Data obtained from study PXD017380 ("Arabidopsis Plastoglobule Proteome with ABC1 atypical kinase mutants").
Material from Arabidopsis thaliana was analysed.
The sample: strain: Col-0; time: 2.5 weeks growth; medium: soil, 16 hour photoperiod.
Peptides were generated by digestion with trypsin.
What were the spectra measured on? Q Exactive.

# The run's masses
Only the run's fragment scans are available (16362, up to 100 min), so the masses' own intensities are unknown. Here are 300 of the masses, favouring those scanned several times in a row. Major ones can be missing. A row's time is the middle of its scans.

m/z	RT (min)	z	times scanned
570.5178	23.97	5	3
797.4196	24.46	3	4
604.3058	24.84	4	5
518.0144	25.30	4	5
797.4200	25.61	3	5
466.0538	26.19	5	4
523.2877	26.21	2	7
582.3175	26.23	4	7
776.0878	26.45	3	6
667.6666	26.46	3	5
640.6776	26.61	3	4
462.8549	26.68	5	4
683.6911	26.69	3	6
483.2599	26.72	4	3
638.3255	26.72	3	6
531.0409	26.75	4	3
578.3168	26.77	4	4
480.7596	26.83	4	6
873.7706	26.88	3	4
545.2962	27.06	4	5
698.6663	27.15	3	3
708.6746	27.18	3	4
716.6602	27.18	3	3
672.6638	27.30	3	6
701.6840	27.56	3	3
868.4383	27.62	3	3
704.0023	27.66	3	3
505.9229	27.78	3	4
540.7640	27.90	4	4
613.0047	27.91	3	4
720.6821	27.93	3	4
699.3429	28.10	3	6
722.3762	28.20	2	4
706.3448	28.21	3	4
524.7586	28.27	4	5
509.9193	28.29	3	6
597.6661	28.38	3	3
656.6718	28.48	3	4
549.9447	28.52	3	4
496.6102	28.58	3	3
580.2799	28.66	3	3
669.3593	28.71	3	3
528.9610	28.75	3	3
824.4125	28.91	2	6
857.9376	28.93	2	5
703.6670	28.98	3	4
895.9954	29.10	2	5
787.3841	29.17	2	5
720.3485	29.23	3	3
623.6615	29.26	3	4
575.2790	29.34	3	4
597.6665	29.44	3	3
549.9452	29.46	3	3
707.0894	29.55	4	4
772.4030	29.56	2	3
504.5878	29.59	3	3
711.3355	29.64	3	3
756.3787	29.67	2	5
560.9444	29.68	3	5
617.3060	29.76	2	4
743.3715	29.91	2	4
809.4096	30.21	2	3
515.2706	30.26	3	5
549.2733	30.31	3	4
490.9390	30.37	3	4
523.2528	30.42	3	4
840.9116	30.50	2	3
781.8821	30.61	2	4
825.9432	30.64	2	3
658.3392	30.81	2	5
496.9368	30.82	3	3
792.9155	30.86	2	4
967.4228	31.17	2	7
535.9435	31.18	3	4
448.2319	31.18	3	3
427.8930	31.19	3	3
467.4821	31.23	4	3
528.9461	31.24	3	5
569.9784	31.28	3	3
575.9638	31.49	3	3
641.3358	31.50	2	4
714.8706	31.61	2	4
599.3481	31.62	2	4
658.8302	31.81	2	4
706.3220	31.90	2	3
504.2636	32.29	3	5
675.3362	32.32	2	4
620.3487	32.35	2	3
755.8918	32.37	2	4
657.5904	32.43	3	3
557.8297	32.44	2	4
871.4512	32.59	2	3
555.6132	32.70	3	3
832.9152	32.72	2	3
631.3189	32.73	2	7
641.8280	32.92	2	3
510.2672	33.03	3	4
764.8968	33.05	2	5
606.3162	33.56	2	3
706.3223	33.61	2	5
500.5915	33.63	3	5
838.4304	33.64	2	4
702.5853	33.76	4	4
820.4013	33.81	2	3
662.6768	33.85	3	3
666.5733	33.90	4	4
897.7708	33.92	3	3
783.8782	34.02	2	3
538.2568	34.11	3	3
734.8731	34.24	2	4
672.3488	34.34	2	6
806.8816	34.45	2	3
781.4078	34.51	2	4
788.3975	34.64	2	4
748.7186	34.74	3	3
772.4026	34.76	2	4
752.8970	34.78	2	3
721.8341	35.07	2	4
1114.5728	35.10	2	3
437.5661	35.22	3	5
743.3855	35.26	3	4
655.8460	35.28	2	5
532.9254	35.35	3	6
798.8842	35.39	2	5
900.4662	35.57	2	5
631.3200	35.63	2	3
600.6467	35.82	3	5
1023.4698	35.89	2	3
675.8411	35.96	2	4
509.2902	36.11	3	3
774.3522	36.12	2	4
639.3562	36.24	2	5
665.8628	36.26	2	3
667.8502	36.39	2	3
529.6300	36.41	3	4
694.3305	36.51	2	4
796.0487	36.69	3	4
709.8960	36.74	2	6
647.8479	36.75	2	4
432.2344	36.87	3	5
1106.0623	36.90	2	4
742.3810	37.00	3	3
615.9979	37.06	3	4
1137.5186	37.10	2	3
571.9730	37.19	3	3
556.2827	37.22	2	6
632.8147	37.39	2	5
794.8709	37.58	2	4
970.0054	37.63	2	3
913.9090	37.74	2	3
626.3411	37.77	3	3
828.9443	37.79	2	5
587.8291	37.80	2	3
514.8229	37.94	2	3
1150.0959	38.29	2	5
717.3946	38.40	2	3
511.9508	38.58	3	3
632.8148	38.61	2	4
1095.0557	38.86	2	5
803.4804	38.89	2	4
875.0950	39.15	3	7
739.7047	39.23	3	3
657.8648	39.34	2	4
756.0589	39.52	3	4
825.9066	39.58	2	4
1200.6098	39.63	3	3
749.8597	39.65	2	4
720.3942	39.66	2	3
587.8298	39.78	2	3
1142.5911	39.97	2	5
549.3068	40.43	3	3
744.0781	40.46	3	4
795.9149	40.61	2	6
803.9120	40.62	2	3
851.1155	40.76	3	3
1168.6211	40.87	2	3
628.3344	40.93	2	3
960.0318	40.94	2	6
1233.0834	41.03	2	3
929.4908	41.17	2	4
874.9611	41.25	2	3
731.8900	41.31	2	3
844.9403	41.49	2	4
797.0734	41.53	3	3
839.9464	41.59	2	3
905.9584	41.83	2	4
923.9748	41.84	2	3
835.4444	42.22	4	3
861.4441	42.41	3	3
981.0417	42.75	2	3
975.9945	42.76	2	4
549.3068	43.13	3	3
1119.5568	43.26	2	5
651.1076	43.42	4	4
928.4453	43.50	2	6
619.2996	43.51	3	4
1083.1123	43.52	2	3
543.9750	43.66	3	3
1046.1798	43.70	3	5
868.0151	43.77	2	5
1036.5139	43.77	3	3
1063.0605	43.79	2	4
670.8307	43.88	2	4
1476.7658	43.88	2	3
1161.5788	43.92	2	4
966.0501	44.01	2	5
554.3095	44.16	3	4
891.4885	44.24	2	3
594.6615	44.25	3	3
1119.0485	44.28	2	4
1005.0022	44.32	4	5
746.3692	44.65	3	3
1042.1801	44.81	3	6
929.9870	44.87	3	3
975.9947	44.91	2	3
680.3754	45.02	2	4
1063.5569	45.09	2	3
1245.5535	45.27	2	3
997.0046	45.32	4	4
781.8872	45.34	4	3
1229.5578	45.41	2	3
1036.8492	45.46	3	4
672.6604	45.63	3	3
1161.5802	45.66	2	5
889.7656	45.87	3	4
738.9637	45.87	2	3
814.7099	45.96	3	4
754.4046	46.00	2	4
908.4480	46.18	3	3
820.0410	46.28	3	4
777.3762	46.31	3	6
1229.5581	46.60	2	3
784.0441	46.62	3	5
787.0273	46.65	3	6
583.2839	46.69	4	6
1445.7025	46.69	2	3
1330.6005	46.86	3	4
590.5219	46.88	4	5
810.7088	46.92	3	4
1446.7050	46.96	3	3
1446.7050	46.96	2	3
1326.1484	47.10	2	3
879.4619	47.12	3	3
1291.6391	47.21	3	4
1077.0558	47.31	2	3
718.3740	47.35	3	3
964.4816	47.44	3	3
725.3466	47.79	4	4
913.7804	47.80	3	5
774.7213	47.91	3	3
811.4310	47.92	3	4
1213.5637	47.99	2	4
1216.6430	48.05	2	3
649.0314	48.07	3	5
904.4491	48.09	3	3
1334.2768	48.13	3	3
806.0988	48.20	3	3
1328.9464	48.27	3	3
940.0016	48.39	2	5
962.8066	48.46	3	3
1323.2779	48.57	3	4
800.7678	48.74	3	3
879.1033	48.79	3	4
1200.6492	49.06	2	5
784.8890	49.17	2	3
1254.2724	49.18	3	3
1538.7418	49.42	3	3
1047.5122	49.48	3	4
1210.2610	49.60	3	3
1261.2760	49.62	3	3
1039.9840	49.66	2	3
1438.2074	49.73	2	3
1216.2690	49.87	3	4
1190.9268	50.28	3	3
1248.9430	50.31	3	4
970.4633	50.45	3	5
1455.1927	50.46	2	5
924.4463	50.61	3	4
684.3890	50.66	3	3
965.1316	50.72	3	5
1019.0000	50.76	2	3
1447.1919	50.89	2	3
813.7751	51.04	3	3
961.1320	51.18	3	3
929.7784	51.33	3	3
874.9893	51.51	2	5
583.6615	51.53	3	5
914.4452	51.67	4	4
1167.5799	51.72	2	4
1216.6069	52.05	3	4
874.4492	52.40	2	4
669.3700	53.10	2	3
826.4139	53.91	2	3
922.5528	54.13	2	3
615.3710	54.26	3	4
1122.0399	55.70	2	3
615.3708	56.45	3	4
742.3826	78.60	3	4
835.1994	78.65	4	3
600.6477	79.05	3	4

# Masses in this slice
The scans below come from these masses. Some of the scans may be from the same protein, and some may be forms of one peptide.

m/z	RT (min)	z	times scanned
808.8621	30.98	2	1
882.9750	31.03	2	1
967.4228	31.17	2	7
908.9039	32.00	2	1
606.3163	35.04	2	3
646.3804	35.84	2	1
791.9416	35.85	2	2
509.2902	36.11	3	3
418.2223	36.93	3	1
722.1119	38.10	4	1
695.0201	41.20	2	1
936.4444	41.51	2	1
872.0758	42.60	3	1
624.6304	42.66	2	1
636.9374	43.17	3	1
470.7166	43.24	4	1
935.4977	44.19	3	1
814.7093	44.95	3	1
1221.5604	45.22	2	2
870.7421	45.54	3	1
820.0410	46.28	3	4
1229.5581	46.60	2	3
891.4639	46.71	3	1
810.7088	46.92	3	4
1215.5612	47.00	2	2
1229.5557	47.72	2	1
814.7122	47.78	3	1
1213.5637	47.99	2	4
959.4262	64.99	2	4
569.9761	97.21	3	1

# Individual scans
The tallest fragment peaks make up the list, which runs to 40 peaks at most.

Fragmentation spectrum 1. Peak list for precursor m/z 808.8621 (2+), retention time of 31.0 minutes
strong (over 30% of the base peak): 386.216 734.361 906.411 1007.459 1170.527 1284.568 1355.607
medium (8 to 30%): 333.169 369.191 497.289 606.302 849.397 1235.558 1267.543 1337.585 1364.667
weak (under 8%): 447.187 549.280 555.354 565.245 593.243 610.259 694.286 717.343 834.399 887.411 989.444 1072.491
Putative peptide: NFANYTGDQGYPGGR
Posterior probability: 99%
Peaks accounted for:
1007.459 y10+
1284.568 y12+
1355.607 y13+
1170.527 y11+
906.411 y9+
386.216 y4+
734.361 y7+
606.302 y6+
1267.543 y12-NH3+
1337.585 y13-H2O+
849.397 y8+
369.191 y4-NH3+
717.343 y7-NH3+
610.259 b5+
989.444 y10-H2O+
593.243 b5-NH3+
549.280 y5+
694.286 b6-NH3+

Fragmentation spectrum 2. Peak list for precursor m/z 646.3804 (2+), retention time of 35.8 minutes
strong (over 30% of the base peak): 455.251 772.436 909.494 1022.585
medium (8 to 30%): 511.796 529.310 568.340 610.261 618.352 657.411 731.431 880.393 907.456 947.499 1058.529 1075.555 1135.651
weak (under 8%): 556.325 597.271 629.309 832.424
Putative peptide: GVLIHDQGIALR
Posterior probability: 90%
Peaks accounted for:
909.494 y8+
455.251 y8++
772.436 y7+
1022.585 y9+
657.411 y6+
511.796 y9++
568.340 y10++
1135.651 y10+

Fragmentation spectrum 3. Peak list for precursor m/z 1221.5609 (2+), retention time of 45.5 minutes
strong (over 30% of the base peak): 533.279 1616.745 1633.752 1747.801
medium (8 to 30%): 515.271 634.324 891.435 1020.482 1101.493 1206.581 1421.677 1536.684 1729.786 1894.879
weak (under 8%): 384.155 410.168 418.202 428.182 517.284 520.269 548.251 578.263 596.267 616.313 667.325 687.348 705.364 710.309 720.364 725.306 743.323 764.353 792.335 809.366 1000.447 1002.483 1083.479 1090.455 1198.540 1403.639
Putative peptide: WVDFFNPDSQSVEWATPW(ox)SK
Posterior probability: 60%
Also possible: WVDFFNPDSQSVEWATP(ox)WSK - 15%; anything else - 25%
Peaks accounted for (first sequence):
1633.752 y14+
533.279 y4+
1747.801 y15+
1616.745 y14-NH3+
1894.879 y16+
1729.786 y15-H2O+
1020.482 y8+
1421.677 y12+
1206.581 y10+
634.324 y5+
891.435 y7+
515.271 y4-H2O+
1536.684 y13+
705.364 y6+
1403.639 y12-H2O+
418.202 y3-H2O+
792.335 b6-NH3+
548.251 b4+
809.366 b6+
428.182 int(PDSQ)
687.348 y6-H2O+
1002.483 y8-H2O+
1090.455 b9-H2O+
616.313 y5-H2O+

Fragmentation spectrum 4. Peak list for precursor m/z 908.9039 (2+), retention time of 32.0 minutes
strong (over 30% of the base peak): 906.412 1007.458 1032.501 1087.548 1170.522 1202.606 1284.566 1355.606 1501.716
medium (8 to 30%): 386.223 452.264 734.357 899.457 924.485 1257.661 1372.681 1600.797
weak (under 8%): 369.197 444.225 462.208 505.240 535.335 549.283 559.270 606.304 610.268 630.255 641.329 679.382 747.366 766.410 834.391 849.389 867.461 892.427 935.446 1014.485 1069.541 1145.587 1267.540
Compared with scan 1, this peptide measures about 200.08 Da heavier. The peaks in common include scan 1's y6+, y7+, y8+, y9+, y10+, y11+, y12+ and y13+.
Putative peptide: AENFANYTGDQGYPGGR
Posterior probability: 99%
Peaks accounted for:
1355.606 y13+
1007.458 y10+
1284.566 y12+
1170.522 y11+
906.412 y9+
734.357 y7+
1267.540 y12-NH3+
549.283 y5+
606.304 y6+
849.389 y8+
630.255 b6-NH3+

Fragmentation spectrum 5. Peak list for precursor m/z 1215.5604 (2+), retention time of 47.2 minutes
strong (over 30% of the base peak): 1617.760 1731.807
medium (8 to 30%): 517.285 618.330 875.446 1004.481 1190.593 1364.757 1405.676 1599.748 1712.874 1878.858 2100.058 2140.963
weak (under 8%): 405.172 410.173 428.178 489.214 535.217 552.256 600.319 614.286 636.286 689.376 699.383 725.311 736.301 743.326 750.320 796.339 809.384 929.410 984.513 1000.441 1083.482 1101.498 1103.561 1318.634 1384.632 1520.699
Putative peptide: W(kyn)VDFFNPDSQSVEWATPWSK
Posterior probability: 85%
Also possible: anything else - 15%
Peaks accounted for:
1617.760 y14+
1731.807 y15+
517.285 y4+
1878.858 y16+
1190.593 y10+
875.446 y7+
1405.676 y12+
2140.963 y18+
618.330 y5+
1004.481 y8+
1599.748 y14-H2O+
1520.699 y13+
1318.634 y11+
552.256 b4+
410.173 int(DFF)
796.339 b6-NH3+
1103.561 y9+
405.172 b3+
428.178 int(PDSQ)
600.319 y5-H2O+
809.384 y14++

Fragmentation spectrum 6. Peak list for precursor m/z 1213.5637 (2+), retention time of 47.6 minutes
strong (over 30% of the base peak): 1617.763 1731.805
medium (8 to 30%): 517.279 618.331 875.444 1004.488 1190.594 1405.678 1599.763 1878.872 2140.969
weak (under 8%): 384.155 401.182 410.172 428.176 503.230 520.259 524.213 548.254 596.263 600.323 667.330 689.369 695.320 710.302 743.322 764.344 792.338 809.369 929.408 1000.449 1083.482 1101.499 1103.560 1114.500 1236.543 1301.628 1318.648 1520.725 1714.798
Relative to scan 5, this peptide measures about 3.99 Da lighter. Shared peaks include scan 5's y10+, y11+, y12+, y13+, y14+, y15+, y16+ and y18+. Moved by the same mass: that scan's b3+ to 401.182, b4+ to 548.254.
Putative peptide: WVDFFNPDSQSVEWATPWSK
Posterior probability: 99%
Peaks accounted for:
1617.763 y14+
1731.805 y15+
517.279 y4+
1878.872 y16+
2140.969 y18+
1405.678 y12+
1190.594 y10+
1599.763 y14-H2O+
1004.488 y8+
875.444 y7+
618.331 y5+
401.182 b3+
689.369 y6+
1714.798 y15-NH3+
1520.725 y13+
1318.648 y11+
809.369 b6+
520.259 a4+
410.172 int(DFF)
548.254 b4+
667.330 a5+
1103.560 y9+
792.338 b6-NH3+
695.320 b5+
1301.628 y11-NH3+
524.213 int(DFFN)
1236.543 b10+
600.323 y5-H2O+

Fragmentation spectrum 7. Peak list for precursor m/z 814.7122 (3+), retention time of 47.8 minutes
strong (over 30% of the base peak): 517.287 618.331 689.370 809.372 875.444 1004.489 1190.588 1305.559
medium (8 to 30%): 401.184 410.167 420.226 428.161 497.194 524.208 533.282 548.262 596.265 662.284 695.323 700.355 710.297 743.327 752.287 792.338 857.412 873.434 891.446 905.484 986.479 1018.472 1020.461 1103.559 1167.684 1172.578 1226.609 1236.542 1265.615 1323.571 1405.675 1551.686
Relative to scan 6, the neutral mass is about 16.00 Da heavier. Shared peaks include scan 6's y4+, y5+, y6+, y7+, y8+, y9+, y10+ and y12+.
Putative peptide: WVDFFNP(ox)DSQSVEWATPWSK
Posterior probability: 65%
Also possible: anything else - 35%
Peaks accounted for:
517.287 y4+
1004.489 y8+
875.444 y7+
809.372 b6+
689.370 y6+
618.331 y5+
1190.588 y10+
1103.559 y9+
792.338 b6-NH3+
986.479 y8-H2O+
695.323 b5+
401.184 b3+
1405.675 y12+
420.226 y3+
548.262 b4+
1172.578 y10-H2O+

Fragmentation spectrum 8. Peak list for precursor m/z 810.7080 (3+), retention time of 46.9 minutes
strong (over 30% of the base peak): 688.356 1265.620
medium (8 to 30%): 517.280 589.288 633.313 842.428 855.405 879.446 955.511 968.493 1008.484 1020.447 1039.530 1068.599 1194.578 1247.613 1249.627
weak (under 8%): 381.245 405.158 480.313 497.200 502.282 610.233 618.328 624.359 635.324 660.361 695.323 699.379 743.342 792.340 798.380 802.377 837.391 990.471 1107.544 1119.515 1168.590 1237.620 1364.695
Putative peptide: WVDFFNPDSQSVEW(kyn)ATPWSK
Posterior probability: 40%
Also possible: anything else - 60%
Peaks accounted for:
517.280 y4+
1008.484 y8+
589.288 y10-NH3++
1194.578 y10+
879.446 y7+
618.328 y5+
802.377 y14-H2O++
792.340 b6-NH3+
1107.544 y9+
695.323 b5+
990.471 y8-H2O+

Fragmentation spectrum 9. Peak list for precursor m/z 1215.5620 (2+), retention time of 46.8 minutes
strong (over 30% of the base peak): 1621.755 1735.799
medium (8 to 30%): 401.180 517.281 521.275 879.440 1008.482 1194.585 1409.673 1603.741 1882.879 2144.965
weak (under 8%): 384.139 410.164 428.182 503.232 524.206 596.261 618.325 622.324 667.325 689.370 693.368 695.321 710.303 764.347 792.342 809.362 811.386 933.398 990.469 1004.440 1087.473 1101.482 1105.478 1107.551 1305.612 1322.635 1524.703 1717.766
Compared with scan 6, the neutral mass is about 4.00 Da heavier. The peaks in common include scan 6's b3+, b5+, b6+, y4+, y5+ and y6+. Moved by the same mass: that scan's y7+ to 879.440, y8+ to 1008.482, y9+ to 1107.551, y10+ to 1194.585, y11+ to 1322.635.
Putative peptide: WVDFFNPDSQSVEW(kyn)ATPWSK
Posterior probability: 65%
Also possible: WVDFFNPDSQSVEWATPW(kyn)SK - 25%; anything else - 10%
Peaks accounted for (first sequence):
1621.755 y14+
1735.799 y15+
1882.879 y16+
1603.741 y14-H2O+
517.281 y4+
1194.585 y10+
2144.965 y18+
1409.673 y12+
1008.482 y8+
879.440 y7+
401.180 b3+
1524.703 y13+
618.325 y5+
1107.551 y9+
792.342 b6-NH3+
1305.612 y11-NH3+
1322.635 y11+
809.362 b6+
695.321 b5+
990.469 y8-H2O+
689.370 y6+
811.386 y14++
667.325 a5+
428.182 int(PDSQ)

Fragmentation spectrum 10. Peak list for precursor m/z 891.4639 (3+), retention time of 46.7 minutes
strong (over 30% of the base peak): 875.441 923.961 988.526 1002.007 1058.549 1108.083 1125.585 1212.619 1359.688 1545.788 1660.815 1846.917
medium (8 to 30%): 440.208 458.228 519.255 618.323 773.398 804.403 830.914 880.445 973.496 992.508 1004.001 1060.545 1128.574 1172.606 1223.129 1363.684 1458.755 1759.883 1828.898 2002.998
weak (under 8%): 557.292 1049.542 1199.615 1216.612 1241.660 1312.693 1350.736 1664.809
Putative peptide: LNTEVLGVSVDSVFSHLAWVQTDR
Posterior probability: 99%
Peaks accounted for:
1002.007 y18++
1058.549 y19++
1359.688 y11+
1660.815 y14+
1212.619 y10+
923.961 y16++
1846.917 y16+
875.441 y7+
1545.788 y13+
1108.083 y20++
1125.585 y9+
988.526 y8+
804.403 y6+
1223.129 y22++
973.496 y17++
1458.755 y12+
1759.883 y15+
773.398 y13++
1172.606 y21++
830.914 y14++
618.323 y5+
519.255 y4+
880.445 y15++
2002.998 y18+
1828.898 y16-H2O+
458.228 b4+
1049.542 y19-H2O++
557.292 b5+

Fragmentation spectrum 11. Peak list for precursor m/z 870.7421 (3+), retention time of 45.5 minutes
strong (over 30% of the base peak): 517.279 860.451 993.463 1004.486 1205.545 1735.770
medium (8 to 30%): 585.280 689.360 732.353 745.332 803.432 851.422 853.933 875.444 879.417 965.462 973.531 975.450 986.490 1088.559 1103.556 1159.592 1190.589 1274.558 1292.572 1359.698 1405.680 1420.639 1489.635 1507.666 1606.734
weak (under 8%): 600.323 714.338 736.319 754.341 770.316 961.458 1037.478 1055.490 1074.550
Against scan 6, the neutral mass is about 184.09 Da heavier. Shared peaks include that scan's y4+, y6+, y7+, y8+, y9+, y10+ and y12+. Moved by the same mass: that scan's b3+ to 585.280 (b4+ here), b4+ to 732.353 (b5+ here), b5+ to 879.417 (b6+ here), b6+ to 993.463 (b7+ here), b10+ to 1420.639 (b11+ here).
Putative peptide: (fo)-RWVDFFNPDSQSVEWATPWSK
Posterior probability: 70%
Also possible: anything else - 30%
Peaks accounted for:
993.463 b7+
517.279 y4+
1735.770 b14+
1004.486 y8+
1205.545 b9+
1190.589 y10+
875.444 y7+
879.417 b6+
975.450 b7-H2O+
1103.556 y9+
585.280 b4+
689.360 y6+
1507.666 b12+
1420.639 b11+
1292.572 b10+
965.462 a7+
745.332 b12-H2O++
1606.734 b13+
732.353 b5+
851.422 a6+
1274.558 b10-H2O+
1405.680 y12+
714.338 b5-H2O+
754.341 b12++

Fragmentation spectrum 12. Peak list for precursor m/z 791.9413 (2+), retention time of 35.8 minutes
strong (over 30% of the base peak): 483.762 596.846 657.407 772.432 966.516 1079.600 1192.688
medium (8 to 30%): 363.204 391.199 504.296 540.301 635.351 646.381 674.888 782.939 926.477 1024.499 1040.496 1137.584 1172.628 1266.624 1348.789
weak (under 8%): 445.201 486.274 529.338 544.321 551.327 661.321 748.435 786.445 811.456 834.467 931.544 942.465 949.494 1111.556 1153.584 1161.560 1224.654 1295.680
Putative peptide: SFGVLIH(cam)DQGIALR
Posterior probability: 90%
Peaks accounted for:
966.516 y8+
1079.600 y9+
1192.688 y10+
772.432 y7+
483.762 y8++
657.407 y6+
596.846 y10++
674.888 y12++
1348.789 y12+
391.199 b4+
540.301 y9++
363.204 a4+
926.477 b8+
646.381 y11++
782.939 p-H2O++
1295.680 b12+
748.435 y13++
1111.556 b10+
486.274 b5-H2O+
1224.654 b11+
949.494 y8-NH3+
811.456 b7+

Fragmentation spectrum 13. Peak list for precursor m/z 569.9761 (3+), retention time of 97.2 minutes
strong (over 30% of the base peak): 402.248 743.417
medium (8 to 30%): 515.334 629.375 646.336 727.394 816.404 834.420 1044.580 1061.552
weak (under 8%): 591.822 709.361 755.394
Putative peptide: EGVIQHSTINNLGIGR
Posterior probability: 90%
Peaks accounted for:
402.248 y4+
743.417 y7+
515.334 y5+
1061.552 b10-H2O+
834.420 b8-H2O+
1044.580 y10+
629.375 y6+
646.336 b6-H2O+

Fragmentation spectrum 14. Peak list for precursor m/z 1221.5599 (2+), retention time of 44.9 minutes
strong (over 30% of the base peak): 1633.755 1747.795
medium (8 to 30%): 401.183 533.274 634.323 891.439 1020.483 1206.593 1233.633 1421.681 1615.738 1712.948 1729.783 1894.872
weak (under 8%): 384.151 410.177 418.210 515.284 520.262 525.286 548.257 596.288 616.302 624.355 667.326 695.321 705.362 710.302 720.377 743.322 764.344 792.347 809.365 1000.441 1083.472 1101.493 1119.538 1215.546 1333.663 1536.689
Compared with scan 6, the neutral mass is about 15.99 Da heavier. Shared peaks include that scan's b3+, b4+, b5+ and b6+. Shifted by that mass: scan 6's y4+ to 533.274, y5+ to 634.323, y6+ to 705.362, y7+ to 891.439, y8+ to 1020.483.
Putative peptide: WVDFFNPDSQSVEWATPW(ox)SK
Posterior probability: 60%
Also possible: WVDFFNPDSQSVEWATP(ox)WSK - 15%; anything else - 25%
Peaks accounted for (first sequence):
1633.755 y14+
1747.795 y15+
533.274 y4+
1615.738 y14-H2O+
1421.681 y12+
1894.872 y16+
1020.483 y8+
1729.783 y15-H2O+
401.183 b3+
634.323 y5+
891.439 y7+
1206.593 y10+
705.362 y6+
1536.689 y13+
418.210 y3-H2O+
809.365 b6+
792.347 b6-NH3+
548.257 b4+
1119.538 y9+
695.321 b5+
616.302 y5-H2O+
667.326 a5+

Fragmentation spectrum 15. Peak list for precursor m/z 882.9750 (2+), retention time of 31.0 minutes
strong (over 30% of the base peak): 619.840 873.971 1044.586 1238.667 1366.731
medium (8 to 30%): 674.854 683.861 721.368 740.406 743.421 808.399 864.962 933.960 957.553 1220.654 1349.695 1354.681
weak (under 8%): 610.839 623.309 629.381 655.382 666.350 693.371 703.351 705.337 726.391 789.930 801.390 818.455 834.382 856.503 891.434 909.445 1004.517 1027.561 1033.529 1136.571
Against scan 13, the neutral mass is about 57.03 Da heavier. Recurring here: that scan's y6+, y7+ and y10+.
Putative peptide: EGVIQH(cam)STINNLGIGR
Posterior probability: 90%
Peaks accounted for:
873.971 p-H2O++
1044.586 y10+
1238.667 y11+
1366.731 y12+
619.840 y11++
957.553 y9+
674.854 y12-H2O++
740.406 y13++
721.368 b6+
1349.695 y12-NH3+
743.421 y7+
683.861 y12++
808.399 b7+
1220.654 y11-H2O+
610.839 y11-H2O++
818.455 y15++
693.371 a6+
856.503 y8+
1136.571 b10+
629.381 y6+
703.351 b6-H2O+
891.434 b8-H2O+
909.445 b8+
1027.561 y10-NH3+
1004.517 b9-H2O+
726.391 y7-NH3+

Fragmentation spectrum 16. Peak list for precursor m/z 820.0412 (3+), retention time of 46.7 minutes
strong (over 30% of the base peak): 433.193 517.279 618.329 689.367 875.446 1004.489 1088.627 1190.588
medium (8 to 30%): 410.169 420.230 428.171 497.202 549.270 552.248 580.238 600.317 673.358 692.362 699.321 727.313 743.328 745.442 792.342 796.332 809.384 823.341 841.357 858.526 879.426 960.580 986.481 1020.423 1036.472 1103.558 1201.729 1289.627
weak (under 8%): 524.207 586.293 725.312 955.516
Compared with scan 6, the neutral mass is about 31.99 Da heavier. The peaks in common include scan 6's y4+, y5+, y6+, y7+, y8+, y9+ and y10+. Shifted by that mass: scan 6's b4+ to 580.238, b5+ to 727.313, b6+ to 841.357.
Putative peptide: W(diox)VDFFNPDSQSVEWATPWSK
Posterior probability: 85%
Also possible: anything else - 15%
Peaks accounted for:
517.279 y4+
1004.489 y8+
875.446 y7+
689.367 y6+
618.329 y5+
1190.588 y10+
1103.558 y9+
841.357 b6+
580.238 b4+
986.481 y8-H2O+
809.384 y14++
727.313 b5+
420.230 y3+
552.248 a4+
600.317 y5-H2O+
699.321 a5+
823.341 b6-H2O+

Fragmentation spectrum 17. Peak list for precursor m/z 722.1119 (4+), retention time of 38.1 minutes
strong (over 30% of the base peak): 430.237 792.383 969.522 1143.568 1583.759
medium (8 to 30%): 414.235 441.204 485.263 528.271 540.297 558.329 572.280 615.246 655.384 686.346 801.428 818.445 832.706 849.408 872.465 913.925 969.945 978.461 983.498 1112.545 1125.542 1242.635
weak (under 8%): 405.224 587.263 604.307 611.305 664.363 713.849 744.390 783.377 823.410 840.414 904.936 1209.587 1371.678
Putative peptide: TLQALQYIQENPDEVC(pam)PAGWKPGEK
Posterior probability: 90%
Peaks accounted for:
969.522 y9+
792.383 y14++
1143.568 y10+
430.237 y4+
1583.759 y14+
801.428 y7+
655.384 b6+
818.445 b7+
849.408 y15++
558.329 y5+
540.297 int(PAGWK)
485.263 y9++
414.235 b4+
1242.635 y11+
872.465 y8+
686.346 y12++
572.280 y10++
913.925 y16++
615.246 int(PDEVC(pam))
1125.542 y10-H2O+
783.377 y14-H2O++
1371.678 y12+

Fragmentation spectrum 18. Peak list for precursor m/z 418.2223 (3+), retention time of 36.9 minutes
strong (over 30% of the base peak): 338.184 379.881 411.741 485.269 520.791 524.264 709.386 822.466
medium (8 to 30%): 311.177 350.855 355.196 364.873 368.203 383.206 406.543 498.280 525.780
Putative peptide: DPAFLK(cam)WYR
Posterior probability: 90%
Peaks accounted for:
524.264 y3+
709.386 y4+
822.466 y5+
520.791 y7++
485.269 y6++
379.881 y8+++
411.741 y5++
338.184 y2+
355.196 y4++

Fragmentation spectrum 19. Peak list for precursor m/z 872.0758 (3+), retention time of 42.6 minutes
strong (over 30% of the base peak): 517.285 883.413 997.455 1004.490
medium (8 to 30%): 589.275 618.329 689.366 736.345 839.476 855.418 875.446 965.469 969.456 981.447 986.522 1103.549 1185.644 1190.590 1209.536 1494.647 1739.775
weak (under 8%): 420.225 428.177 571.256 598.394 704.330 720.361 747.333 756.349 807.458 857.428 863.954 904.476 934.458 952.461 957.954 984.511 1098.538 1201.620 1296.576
Against scan 16, the neutral mass is about 156.10 Da heavier. Recurring here: that scan's y3+, y4+, y5+, y6+, y7+, y8+, y9+ and y10+. Moved by the same mass: that scan's b4+ to 736.345 (b5+ here), b5+ to 883.413 (b6+ here), b6+ to 997.455 (b7+ here).
Putative peptide: RW(diox)VDFFNPDSQSVEWATPWSK
Posterior probability: 85%
Also possible: anything else - 15%
Peaks accounted for:
997.455 b7+
517.285 y4+
1004.490 y8+
883.413 b6+
1190.590 y10+
875.446 y7+
1209.536 b9+
1103.549 y9+
736.345 b5+
1739.775 b14+
618.329 y5+
589.275 b4+
689.366 y6+
855.418 a6+
1494.647 b12-NH3+
1296.576 b10+
747.333 b12-H2O++
420.225 y3+
428.177 int(PDSQ)
857.428 y7-H2O+

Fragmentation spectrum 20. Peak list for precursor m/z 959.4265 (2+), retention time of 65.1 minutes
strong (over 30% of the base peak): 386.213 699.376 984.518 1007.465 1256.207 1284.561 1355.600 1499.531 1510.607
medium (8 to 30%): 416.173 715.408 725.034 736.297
Relative to scan 4, the neutral mass is about 101.05 Da heavier. The peaks in common include that scan's y10+, y12+ and y13+.
Putative peptide: TAENFANYTGDQGYPGGR
Posterior probability: 90%
Peaks accounted for:
1355.600 y13+
386.213 y4+
1284.561 y12+
1007.465 y10+
416.173 b4+

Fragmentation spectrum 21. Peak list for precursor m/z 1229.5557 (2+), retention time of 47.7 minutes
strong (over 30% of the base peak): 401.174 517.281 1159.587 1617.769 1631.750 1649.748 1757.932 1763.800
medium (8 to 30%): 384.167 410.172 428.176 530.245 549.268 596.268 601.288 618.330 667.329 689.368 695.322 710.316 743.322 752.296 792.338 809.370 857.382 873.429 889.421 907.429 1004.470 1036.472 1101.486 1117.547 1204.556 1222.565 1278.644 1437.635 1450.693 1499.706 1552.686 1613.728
Putative peptide: WVDFFNPDSQSVEW(diox)ATPWSK
Posterior probability: 40%
Also possible: anything else - 60%
Peaks accounted for:
1649.748 y14+
1631.750 y14-H2O+
517.281 y4+
1763.800 y15+
618.330 y5+
689.368 y6+
410.172 int(DFF)
792.338 b6-NH3+
889.421 y7-H2O+
1204.556 y10-H2O+
1036.472 y8+
695.322 b5+
809.370 b6+
907.429 y7+
667.329 a5+
530.245 b4-H2O+
601.288 y5-NH3+
1552.686 y13+
1222.565 y10+
1117.547 y9-H2O+

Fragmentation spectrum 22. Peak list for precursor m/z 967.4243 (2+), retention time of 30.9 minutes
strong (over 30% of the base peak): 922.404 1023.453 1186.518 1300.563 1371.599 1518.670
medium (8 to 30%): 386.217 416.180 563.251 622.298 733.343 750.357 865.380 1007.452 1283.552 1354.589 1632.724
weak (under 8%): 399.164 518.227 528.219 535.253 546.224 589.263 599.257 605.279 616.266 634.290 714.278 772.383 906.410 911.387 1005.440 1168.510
Putative peptide: none found

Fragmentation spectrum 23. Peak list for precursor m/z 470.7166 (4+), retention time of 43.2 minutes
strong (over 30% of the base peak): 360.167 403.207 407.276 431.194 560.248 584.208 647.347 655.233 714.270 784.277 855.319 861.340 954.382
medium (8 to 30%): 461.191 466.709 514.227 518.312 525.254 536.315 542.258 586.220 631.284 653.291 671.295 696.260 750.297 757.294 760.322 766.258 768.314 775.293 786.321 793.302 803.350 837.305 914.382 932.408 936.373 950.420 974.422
Putative peptide: APDFEAEAVFDQEFIK with an aluminium ion in place of three protons (+23.958 Da) (unlocalised)
Posterior probability: 40%
Also possible: anything else - 60%
Peaks accounted for:
855.319 b8+
784.277 b7+
431.194 b4+
647.347 y5-NH3+
655.233 b6+
954.382 b9+
536.315 y4+
766.258 b7-H2O+
837.305 b8-H2O+
936.373 b9-H2O+

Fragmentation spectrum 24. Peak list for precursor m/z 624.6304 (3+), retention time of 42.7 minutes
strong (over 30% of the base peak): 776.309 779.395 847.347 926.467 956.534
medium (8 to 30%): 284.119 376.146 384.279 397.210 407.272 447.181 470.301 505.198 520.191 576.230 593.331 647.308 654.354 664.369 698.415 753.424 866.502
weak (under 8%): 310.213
Putative peptide: AP(ox)DFEAEAVFDQEFIK
Posterior probability: 70%
Also possible: anything else - 30%
Peaks accounted for:
926.467 y7+
779.395 y6+
776.309 b7+
847.347 b8+
664.369 y5+
576.230 b5+
447.181 b4+
407.272 y3+

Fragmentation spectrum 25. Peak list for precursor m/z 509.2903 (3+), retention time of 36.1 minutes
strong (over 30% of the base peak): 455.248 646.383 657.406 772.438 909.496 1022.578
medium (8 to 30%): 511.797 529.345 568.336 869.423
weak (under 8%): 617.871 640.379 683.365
Against scan 12, the neutral mass is about 57.02 Da lighter. Recurring here: that scan's y6+ and y7+. Moved by the same mass, divided by the ion's charge: that scan's y8+ to 909.496, y8++ to 455.248, y9+ to 1022.578, y9++ to 511.797, y10++ to 568.336.
Putative peptide: SFGVLIHDQGIALR
Posterior probability: 99%
Peaks accounted for:
909.496 y8+
455.248 y8++
772.438 y7+
646.383 y12++
657.406 y6+
1022.578 y9+
568.336 y10++
511.797 y9++
529.345 y5+
617.871 y11++
640.379 y6-NH3+

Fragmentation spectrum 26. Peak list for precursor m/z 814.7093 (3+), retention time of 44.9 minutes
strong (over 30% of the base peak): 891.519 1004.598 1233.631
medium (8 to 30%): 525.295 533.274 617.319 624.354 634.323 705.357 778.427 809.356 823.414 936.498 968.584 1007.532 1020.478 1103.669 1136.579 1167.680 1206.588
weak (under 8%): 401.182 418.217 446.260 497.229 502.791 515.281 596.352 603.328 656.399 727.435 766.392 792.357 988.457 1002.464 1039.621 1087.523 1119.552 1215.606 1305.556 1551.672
Putative peptide: WVDFFNPDSQSVEWATPW(ox)SK
Posterior probability: 30%
Also possible: WVDFFNPDSQSVEWATP(ox)WSK - 10%; anything else - 60%
Peaks accounted for (first sequence):
533.274 y4+
1020.478 y8+
634.323 y5+
1206.588 y10+
809.356 b6+
705.357 y6+
1002.464 y8-H2O+
1305.556 b11-H2O+
1119.552 y9+
1551.672 b13+
401.182 b3+

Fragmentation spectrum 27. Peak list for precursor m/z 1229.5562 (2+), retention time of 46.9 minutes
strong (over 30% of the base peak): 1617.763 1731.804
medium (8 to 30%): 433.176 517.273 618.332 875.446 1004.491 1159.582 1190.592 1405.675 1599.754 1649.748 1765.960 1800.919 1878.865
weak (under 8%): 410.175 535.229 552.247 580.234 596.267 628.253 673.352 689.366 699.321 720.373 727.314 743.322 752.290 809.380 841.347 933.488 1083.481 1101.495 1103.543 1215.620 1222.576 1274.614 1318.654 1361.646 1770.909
Same neutral mass as scan 16, in a different charge state and at about the same time. The peaks in common include that scan's y4+, y5+, y6+, y7+, y8+, y9+, y10+ and y14++.
Putative peptide: W(diox)VDFFNPDSQSVEWATPWSK
Posterior probability: 85%
Also possible: anything else - 15%
Peaks accounted for:
1617.763 y14+
1731.804 y15+
517.273 y4+
1878.865 y16+
433.176 b3+
1190.592 y10+
1004.491 y8+
1405.675 y12+
1599.754 y14-H2O+
618.332 y5+
875.446 y7+
689.366 y6+
580.234 b4+
552.247 a4+
410.175 int(DFF)
1318.654 y11+
699.321 a5+
1103.543 y9+
809.380 y14++
841.347 b6+
727.314 b5+

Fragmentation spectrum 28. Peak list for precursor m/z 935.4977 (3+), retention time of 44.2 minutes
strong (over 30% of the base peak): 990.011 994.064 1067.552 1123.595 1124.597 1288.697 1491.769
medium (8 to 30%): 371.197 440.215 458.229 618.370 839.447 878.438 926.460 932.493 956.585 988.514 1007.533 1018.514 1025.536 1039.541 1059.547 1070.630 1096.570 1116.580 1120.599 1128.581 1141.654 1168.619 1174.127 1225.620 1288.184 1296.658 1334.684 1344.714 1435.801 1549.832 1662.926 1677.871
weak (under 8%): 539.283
Putative peptide: LNTEVLGVSVDSVFSHLAW(kyn)VQTDRK
Posterior probability: 30%
Also possible: anything else - 70%
Peaks accounted for:
1124.597 y20++
990.011 y17++
1491.769 y12+
1174.127 y21++
1296.658 b13-NH3+
1120.599 y9+
1007.533 y8+
1344.714 y11+
1039.541 y18++
1677.871 y14+
1059.547 y19-NH3++
839.447 y14++
458.229 b4+
440.215 b4-H2O+
539.283 b5-H2O+

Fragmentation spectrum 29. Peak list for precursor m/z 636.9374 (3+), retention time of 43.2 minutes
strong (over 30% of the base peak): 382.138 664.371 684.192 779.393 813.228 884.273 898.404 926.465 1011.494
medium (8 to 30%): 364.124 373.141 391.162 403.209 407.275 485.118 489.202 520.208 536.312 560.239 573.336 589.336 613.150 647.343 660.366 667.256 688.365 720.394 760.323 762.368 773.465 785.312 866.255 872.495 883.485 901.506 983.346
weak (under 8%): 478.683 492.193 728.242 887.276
Putative peptide: APDFEAEAVFDQEFIK and an iron(III) ion in place of three protons (+52.911 Da), position not fixed by the fragments
Posterior probability: 90%
Peaks accounted for:
926.465 y7+
779.393 y6+
884.273 b8+
813.228 b7+
684.192 b6+
664.371 y5+
647.343 y5-NH3+
983.346 b9+
613.150 b5+
536.312 y4+
520.208 int(FDQE)
373.141 int(DQE)
407.275 y3+
866.255 b8-H2O+
391.162 int(FDQ)
762.368 y6-NH3+

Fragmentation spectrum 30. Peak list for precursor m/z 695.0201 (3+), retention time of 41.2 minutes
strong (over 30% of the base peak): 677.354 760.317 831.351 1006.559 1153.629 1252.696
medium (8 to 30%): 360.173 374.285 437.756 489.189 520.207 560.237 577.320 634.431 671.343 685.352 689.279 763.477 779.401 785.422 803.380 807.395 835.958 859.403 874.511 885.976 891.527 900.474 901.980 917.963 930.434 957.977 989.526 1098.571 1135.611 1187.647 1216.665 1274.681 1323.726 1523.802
Putative peptide: APDFEAEAVFDQEFIKVK
Posterior probability: 98%
Peaks accounted for:
1153.629 y9+
1006.559 y8+
760.317 b7+
831.351 b8+
1252.696 y10+
1323.726 y11+
763.477 y6+
634.431 y5+
874.511 y7-NH3+
689.279 int(PDFEAE)
560.237 b5+
930.434 b9+
577.320 y9++
891.527 y7+
1523.802 y13+
957.977 y16++
989.526 y8-NH3+
671.343 y17+++
900.474 y15++
1135.611 y9-H2O+
437.756 y7-NH3++
520.207 int(FDQE)

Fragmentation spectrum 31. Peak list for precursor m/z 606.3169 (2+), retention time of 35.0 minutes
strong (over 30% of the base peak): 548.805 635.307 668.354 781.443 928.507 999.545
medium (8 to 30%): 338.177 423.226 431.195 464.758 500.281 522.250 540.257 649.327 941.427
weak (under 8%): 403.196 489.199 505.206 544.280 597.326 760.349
Compared with scan 18, the neutral mass is about 41.03 Da lighter. Moved by the same mass, divided by the ion's charge: that scan's y4+ to 668.354, y5+ to 781.443, y6++ to 464.758, y7++ to 500.281.
Putative peptide: DPAFLKW(ox)YR
Posterior probability: 75%
Also possible: anything else - 25%
Peaks accounted for:
928.507 y6+
999.545 y7+
781.443 y5+
548.805 y8++
668.354 y4+
540.257 y3+
522.250 y3-H2O+
464.758 y6++
500.281 y7++
431.195 b4+
544.280 b5+

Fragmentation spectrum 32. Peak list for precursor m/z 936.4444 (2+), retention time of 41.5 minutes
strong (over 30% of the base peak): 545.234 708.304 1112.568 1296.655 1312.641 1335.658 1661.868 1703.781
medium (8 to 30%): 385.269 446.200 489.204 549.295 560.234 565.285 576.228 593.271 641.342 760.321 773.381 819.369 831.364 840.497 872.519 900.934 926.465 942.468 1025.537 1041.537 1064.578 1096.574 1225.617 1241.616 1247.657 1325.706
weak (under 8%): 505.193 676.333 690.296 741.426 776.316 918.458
Putative peptide: no peptide assigned

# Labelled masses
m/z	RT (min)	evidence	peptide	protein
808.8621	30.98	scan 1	NFANYTGDQGYPGGR	Chlorophyll a-b binding protein, chloroplastic (A0A654EA44)
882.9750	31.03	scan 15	EGVIQH(cam)STINNLGIGR	BAS1 (or a close relative)
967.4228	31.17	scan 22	unknown	-
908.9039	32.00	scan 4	AENFANYTGDQGYPGGR	Chlorophyll a-b binding protein, chloroplastic (A0A654EA44)
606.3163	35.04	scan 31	DPAFLKW(ox)YR (uncertain)	Chlorophyll a-b binding protein, chloroplastic (A0A654EA44), if the peptide is right
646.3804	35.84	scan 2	GVLIHDQGIALR	BAS1
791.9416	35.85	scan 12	SFGVLIH(cam)DQGIALR	BAS1
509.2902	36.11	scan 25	SFGVLIHDQGIALR	BAS1
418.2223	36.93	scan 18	DPAFLK(cam)WYR	Chlorophyll a-b binding protein, chloroplastic (A0A654EA44)
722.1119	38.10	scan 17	TLQALQYIQENPDEVC(pam)PAGWKPGEK	BAS1
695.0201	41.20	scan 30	APDFEAEAVFDQEFIKVK	BAS1 (or a close relative)
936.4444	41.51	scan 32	unknown	-
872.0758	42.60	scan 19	RW(diox)VDFFNPDSQSVEWATPWSK	Chlorophyll a-b binding protein, chloroplastic (A0A654EA44)
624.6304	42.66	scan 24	AP(ox)DFEAEAVFDQEFIK (uncertain)	BAS1 (or a close relative), if the peptide is right
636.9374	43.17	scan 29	APDFEAEAVFDQEFIK plus an iron(III) ion in place of three protons (+52.911 Da), site not determined	BAS1 (or a close relative)
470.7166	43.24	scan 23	APDFEAEAVFDQEFIK plus an aluminium ion in place of three protons (+23.958 Da), site not determined (only a guess)	BAS1 (or a close relative), if the peptide is right
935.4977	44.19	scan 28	LNTEVLGVSVDSVFSHLAW(kyn)VQTDRK (only a guess)	BAS1 (or a close relative), if the peptide is right
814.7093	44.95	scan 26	WVDFFNPDSQSVEWATPW(ox)SK (only a guess)	Chlorophyll a-b binding protein, chloroplastic (A0A654EA44), if the peptide is right
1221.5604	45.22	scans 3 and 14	WVDFFNPDSQSVEWATPW(ox)SK (uncertain)	Chlorophyll a-b binding protein, chloroplastic (A0A654EA44), if the peptide is right
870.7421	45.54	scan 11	(fo)-RWVDFFNPDSQSVEWATPWSK (uncertain)	Chlorophyll a-b binding protein, chloroplastic (A0A654EA44), if the peptide is right
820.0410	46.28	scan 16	W(diox)VDFFNPDSQSVEWATPWSK	Chlorophyll a-b binding protein, chloroplastic (A0A654EA44)
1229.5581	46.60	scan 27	W(diox)VDFFNPDSQSVEWATPWSK	Chlorophyll a-b binding protein, chloroplastic (A0A654EA44)
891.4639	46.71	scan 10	LNTEVLGVSVDSVFSHLAWVQTDR	BAS1 (or a close relative)
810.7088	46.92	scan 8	WVDFFNPDSQSVEW(kyn)ATPWSK (only a guess)	Chlorophyll a-b binding protein, chloroplastic (A0A654EA44), if the peptide is right
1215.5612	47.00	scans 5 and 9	W(kyn)VDFFNPDSQSVEWATPWSK	Chlorophyll a-b binding protein, chloroplastic (A0A654EA44)
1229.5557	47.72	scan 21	WVDFFNPDSQSVEW(diox)ATPWSK (only a guess)	Chlorophyll a-b binding protein, chloroplastic (A0A654EA44), if the peptide is right
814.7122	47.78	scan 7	WVDFFNP(ox)DSQSVEWATPWSK (uncertain)	Chlorophyll a-b binding protein, chloroplastic (A0A654EA44), if the peptide is right
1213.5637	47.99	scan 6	WVDFFNPDSQSVEWATPWSK	Chlorophyll a-b binding protein, chloroplastic (A0A654EA44)
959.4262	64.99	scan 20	TAENFANYTGDQGYPGGR	Chlorophyll a-b binding protein, chloroplastic (A0A654EA44)
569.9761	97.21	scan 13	EGVIQHSTINNLGIGR	BAS1 (or a close relative)

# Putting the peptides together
- Scans 1, 4, 5, 6, 9, 16, 18, 19, 20 and 27: 6 peptides of Chlorophyll a-b binding protein, chloroplastic (AN1_LOCUS1714, A0A654EA44). These scans cover residues 91-99 and 160-198 of its 258 residues. Scans 3, 7, 8, 11, 14, 21, 26 and 31 may belong here too.
- Scans 2, 10, 12, 13, 15, 17, 25, 29 and 30: 7 peptides of 2-Cys peroxiredoxin BAS1, chloroplastic (BAS1, Q96291). These scans cover residues 79-96, 136-159, 182-195, 203-218 and 226-250 of its 266 residues. 4 of the peptides could also come from a close relative. Scans 23, 24 and 28 may belong here too.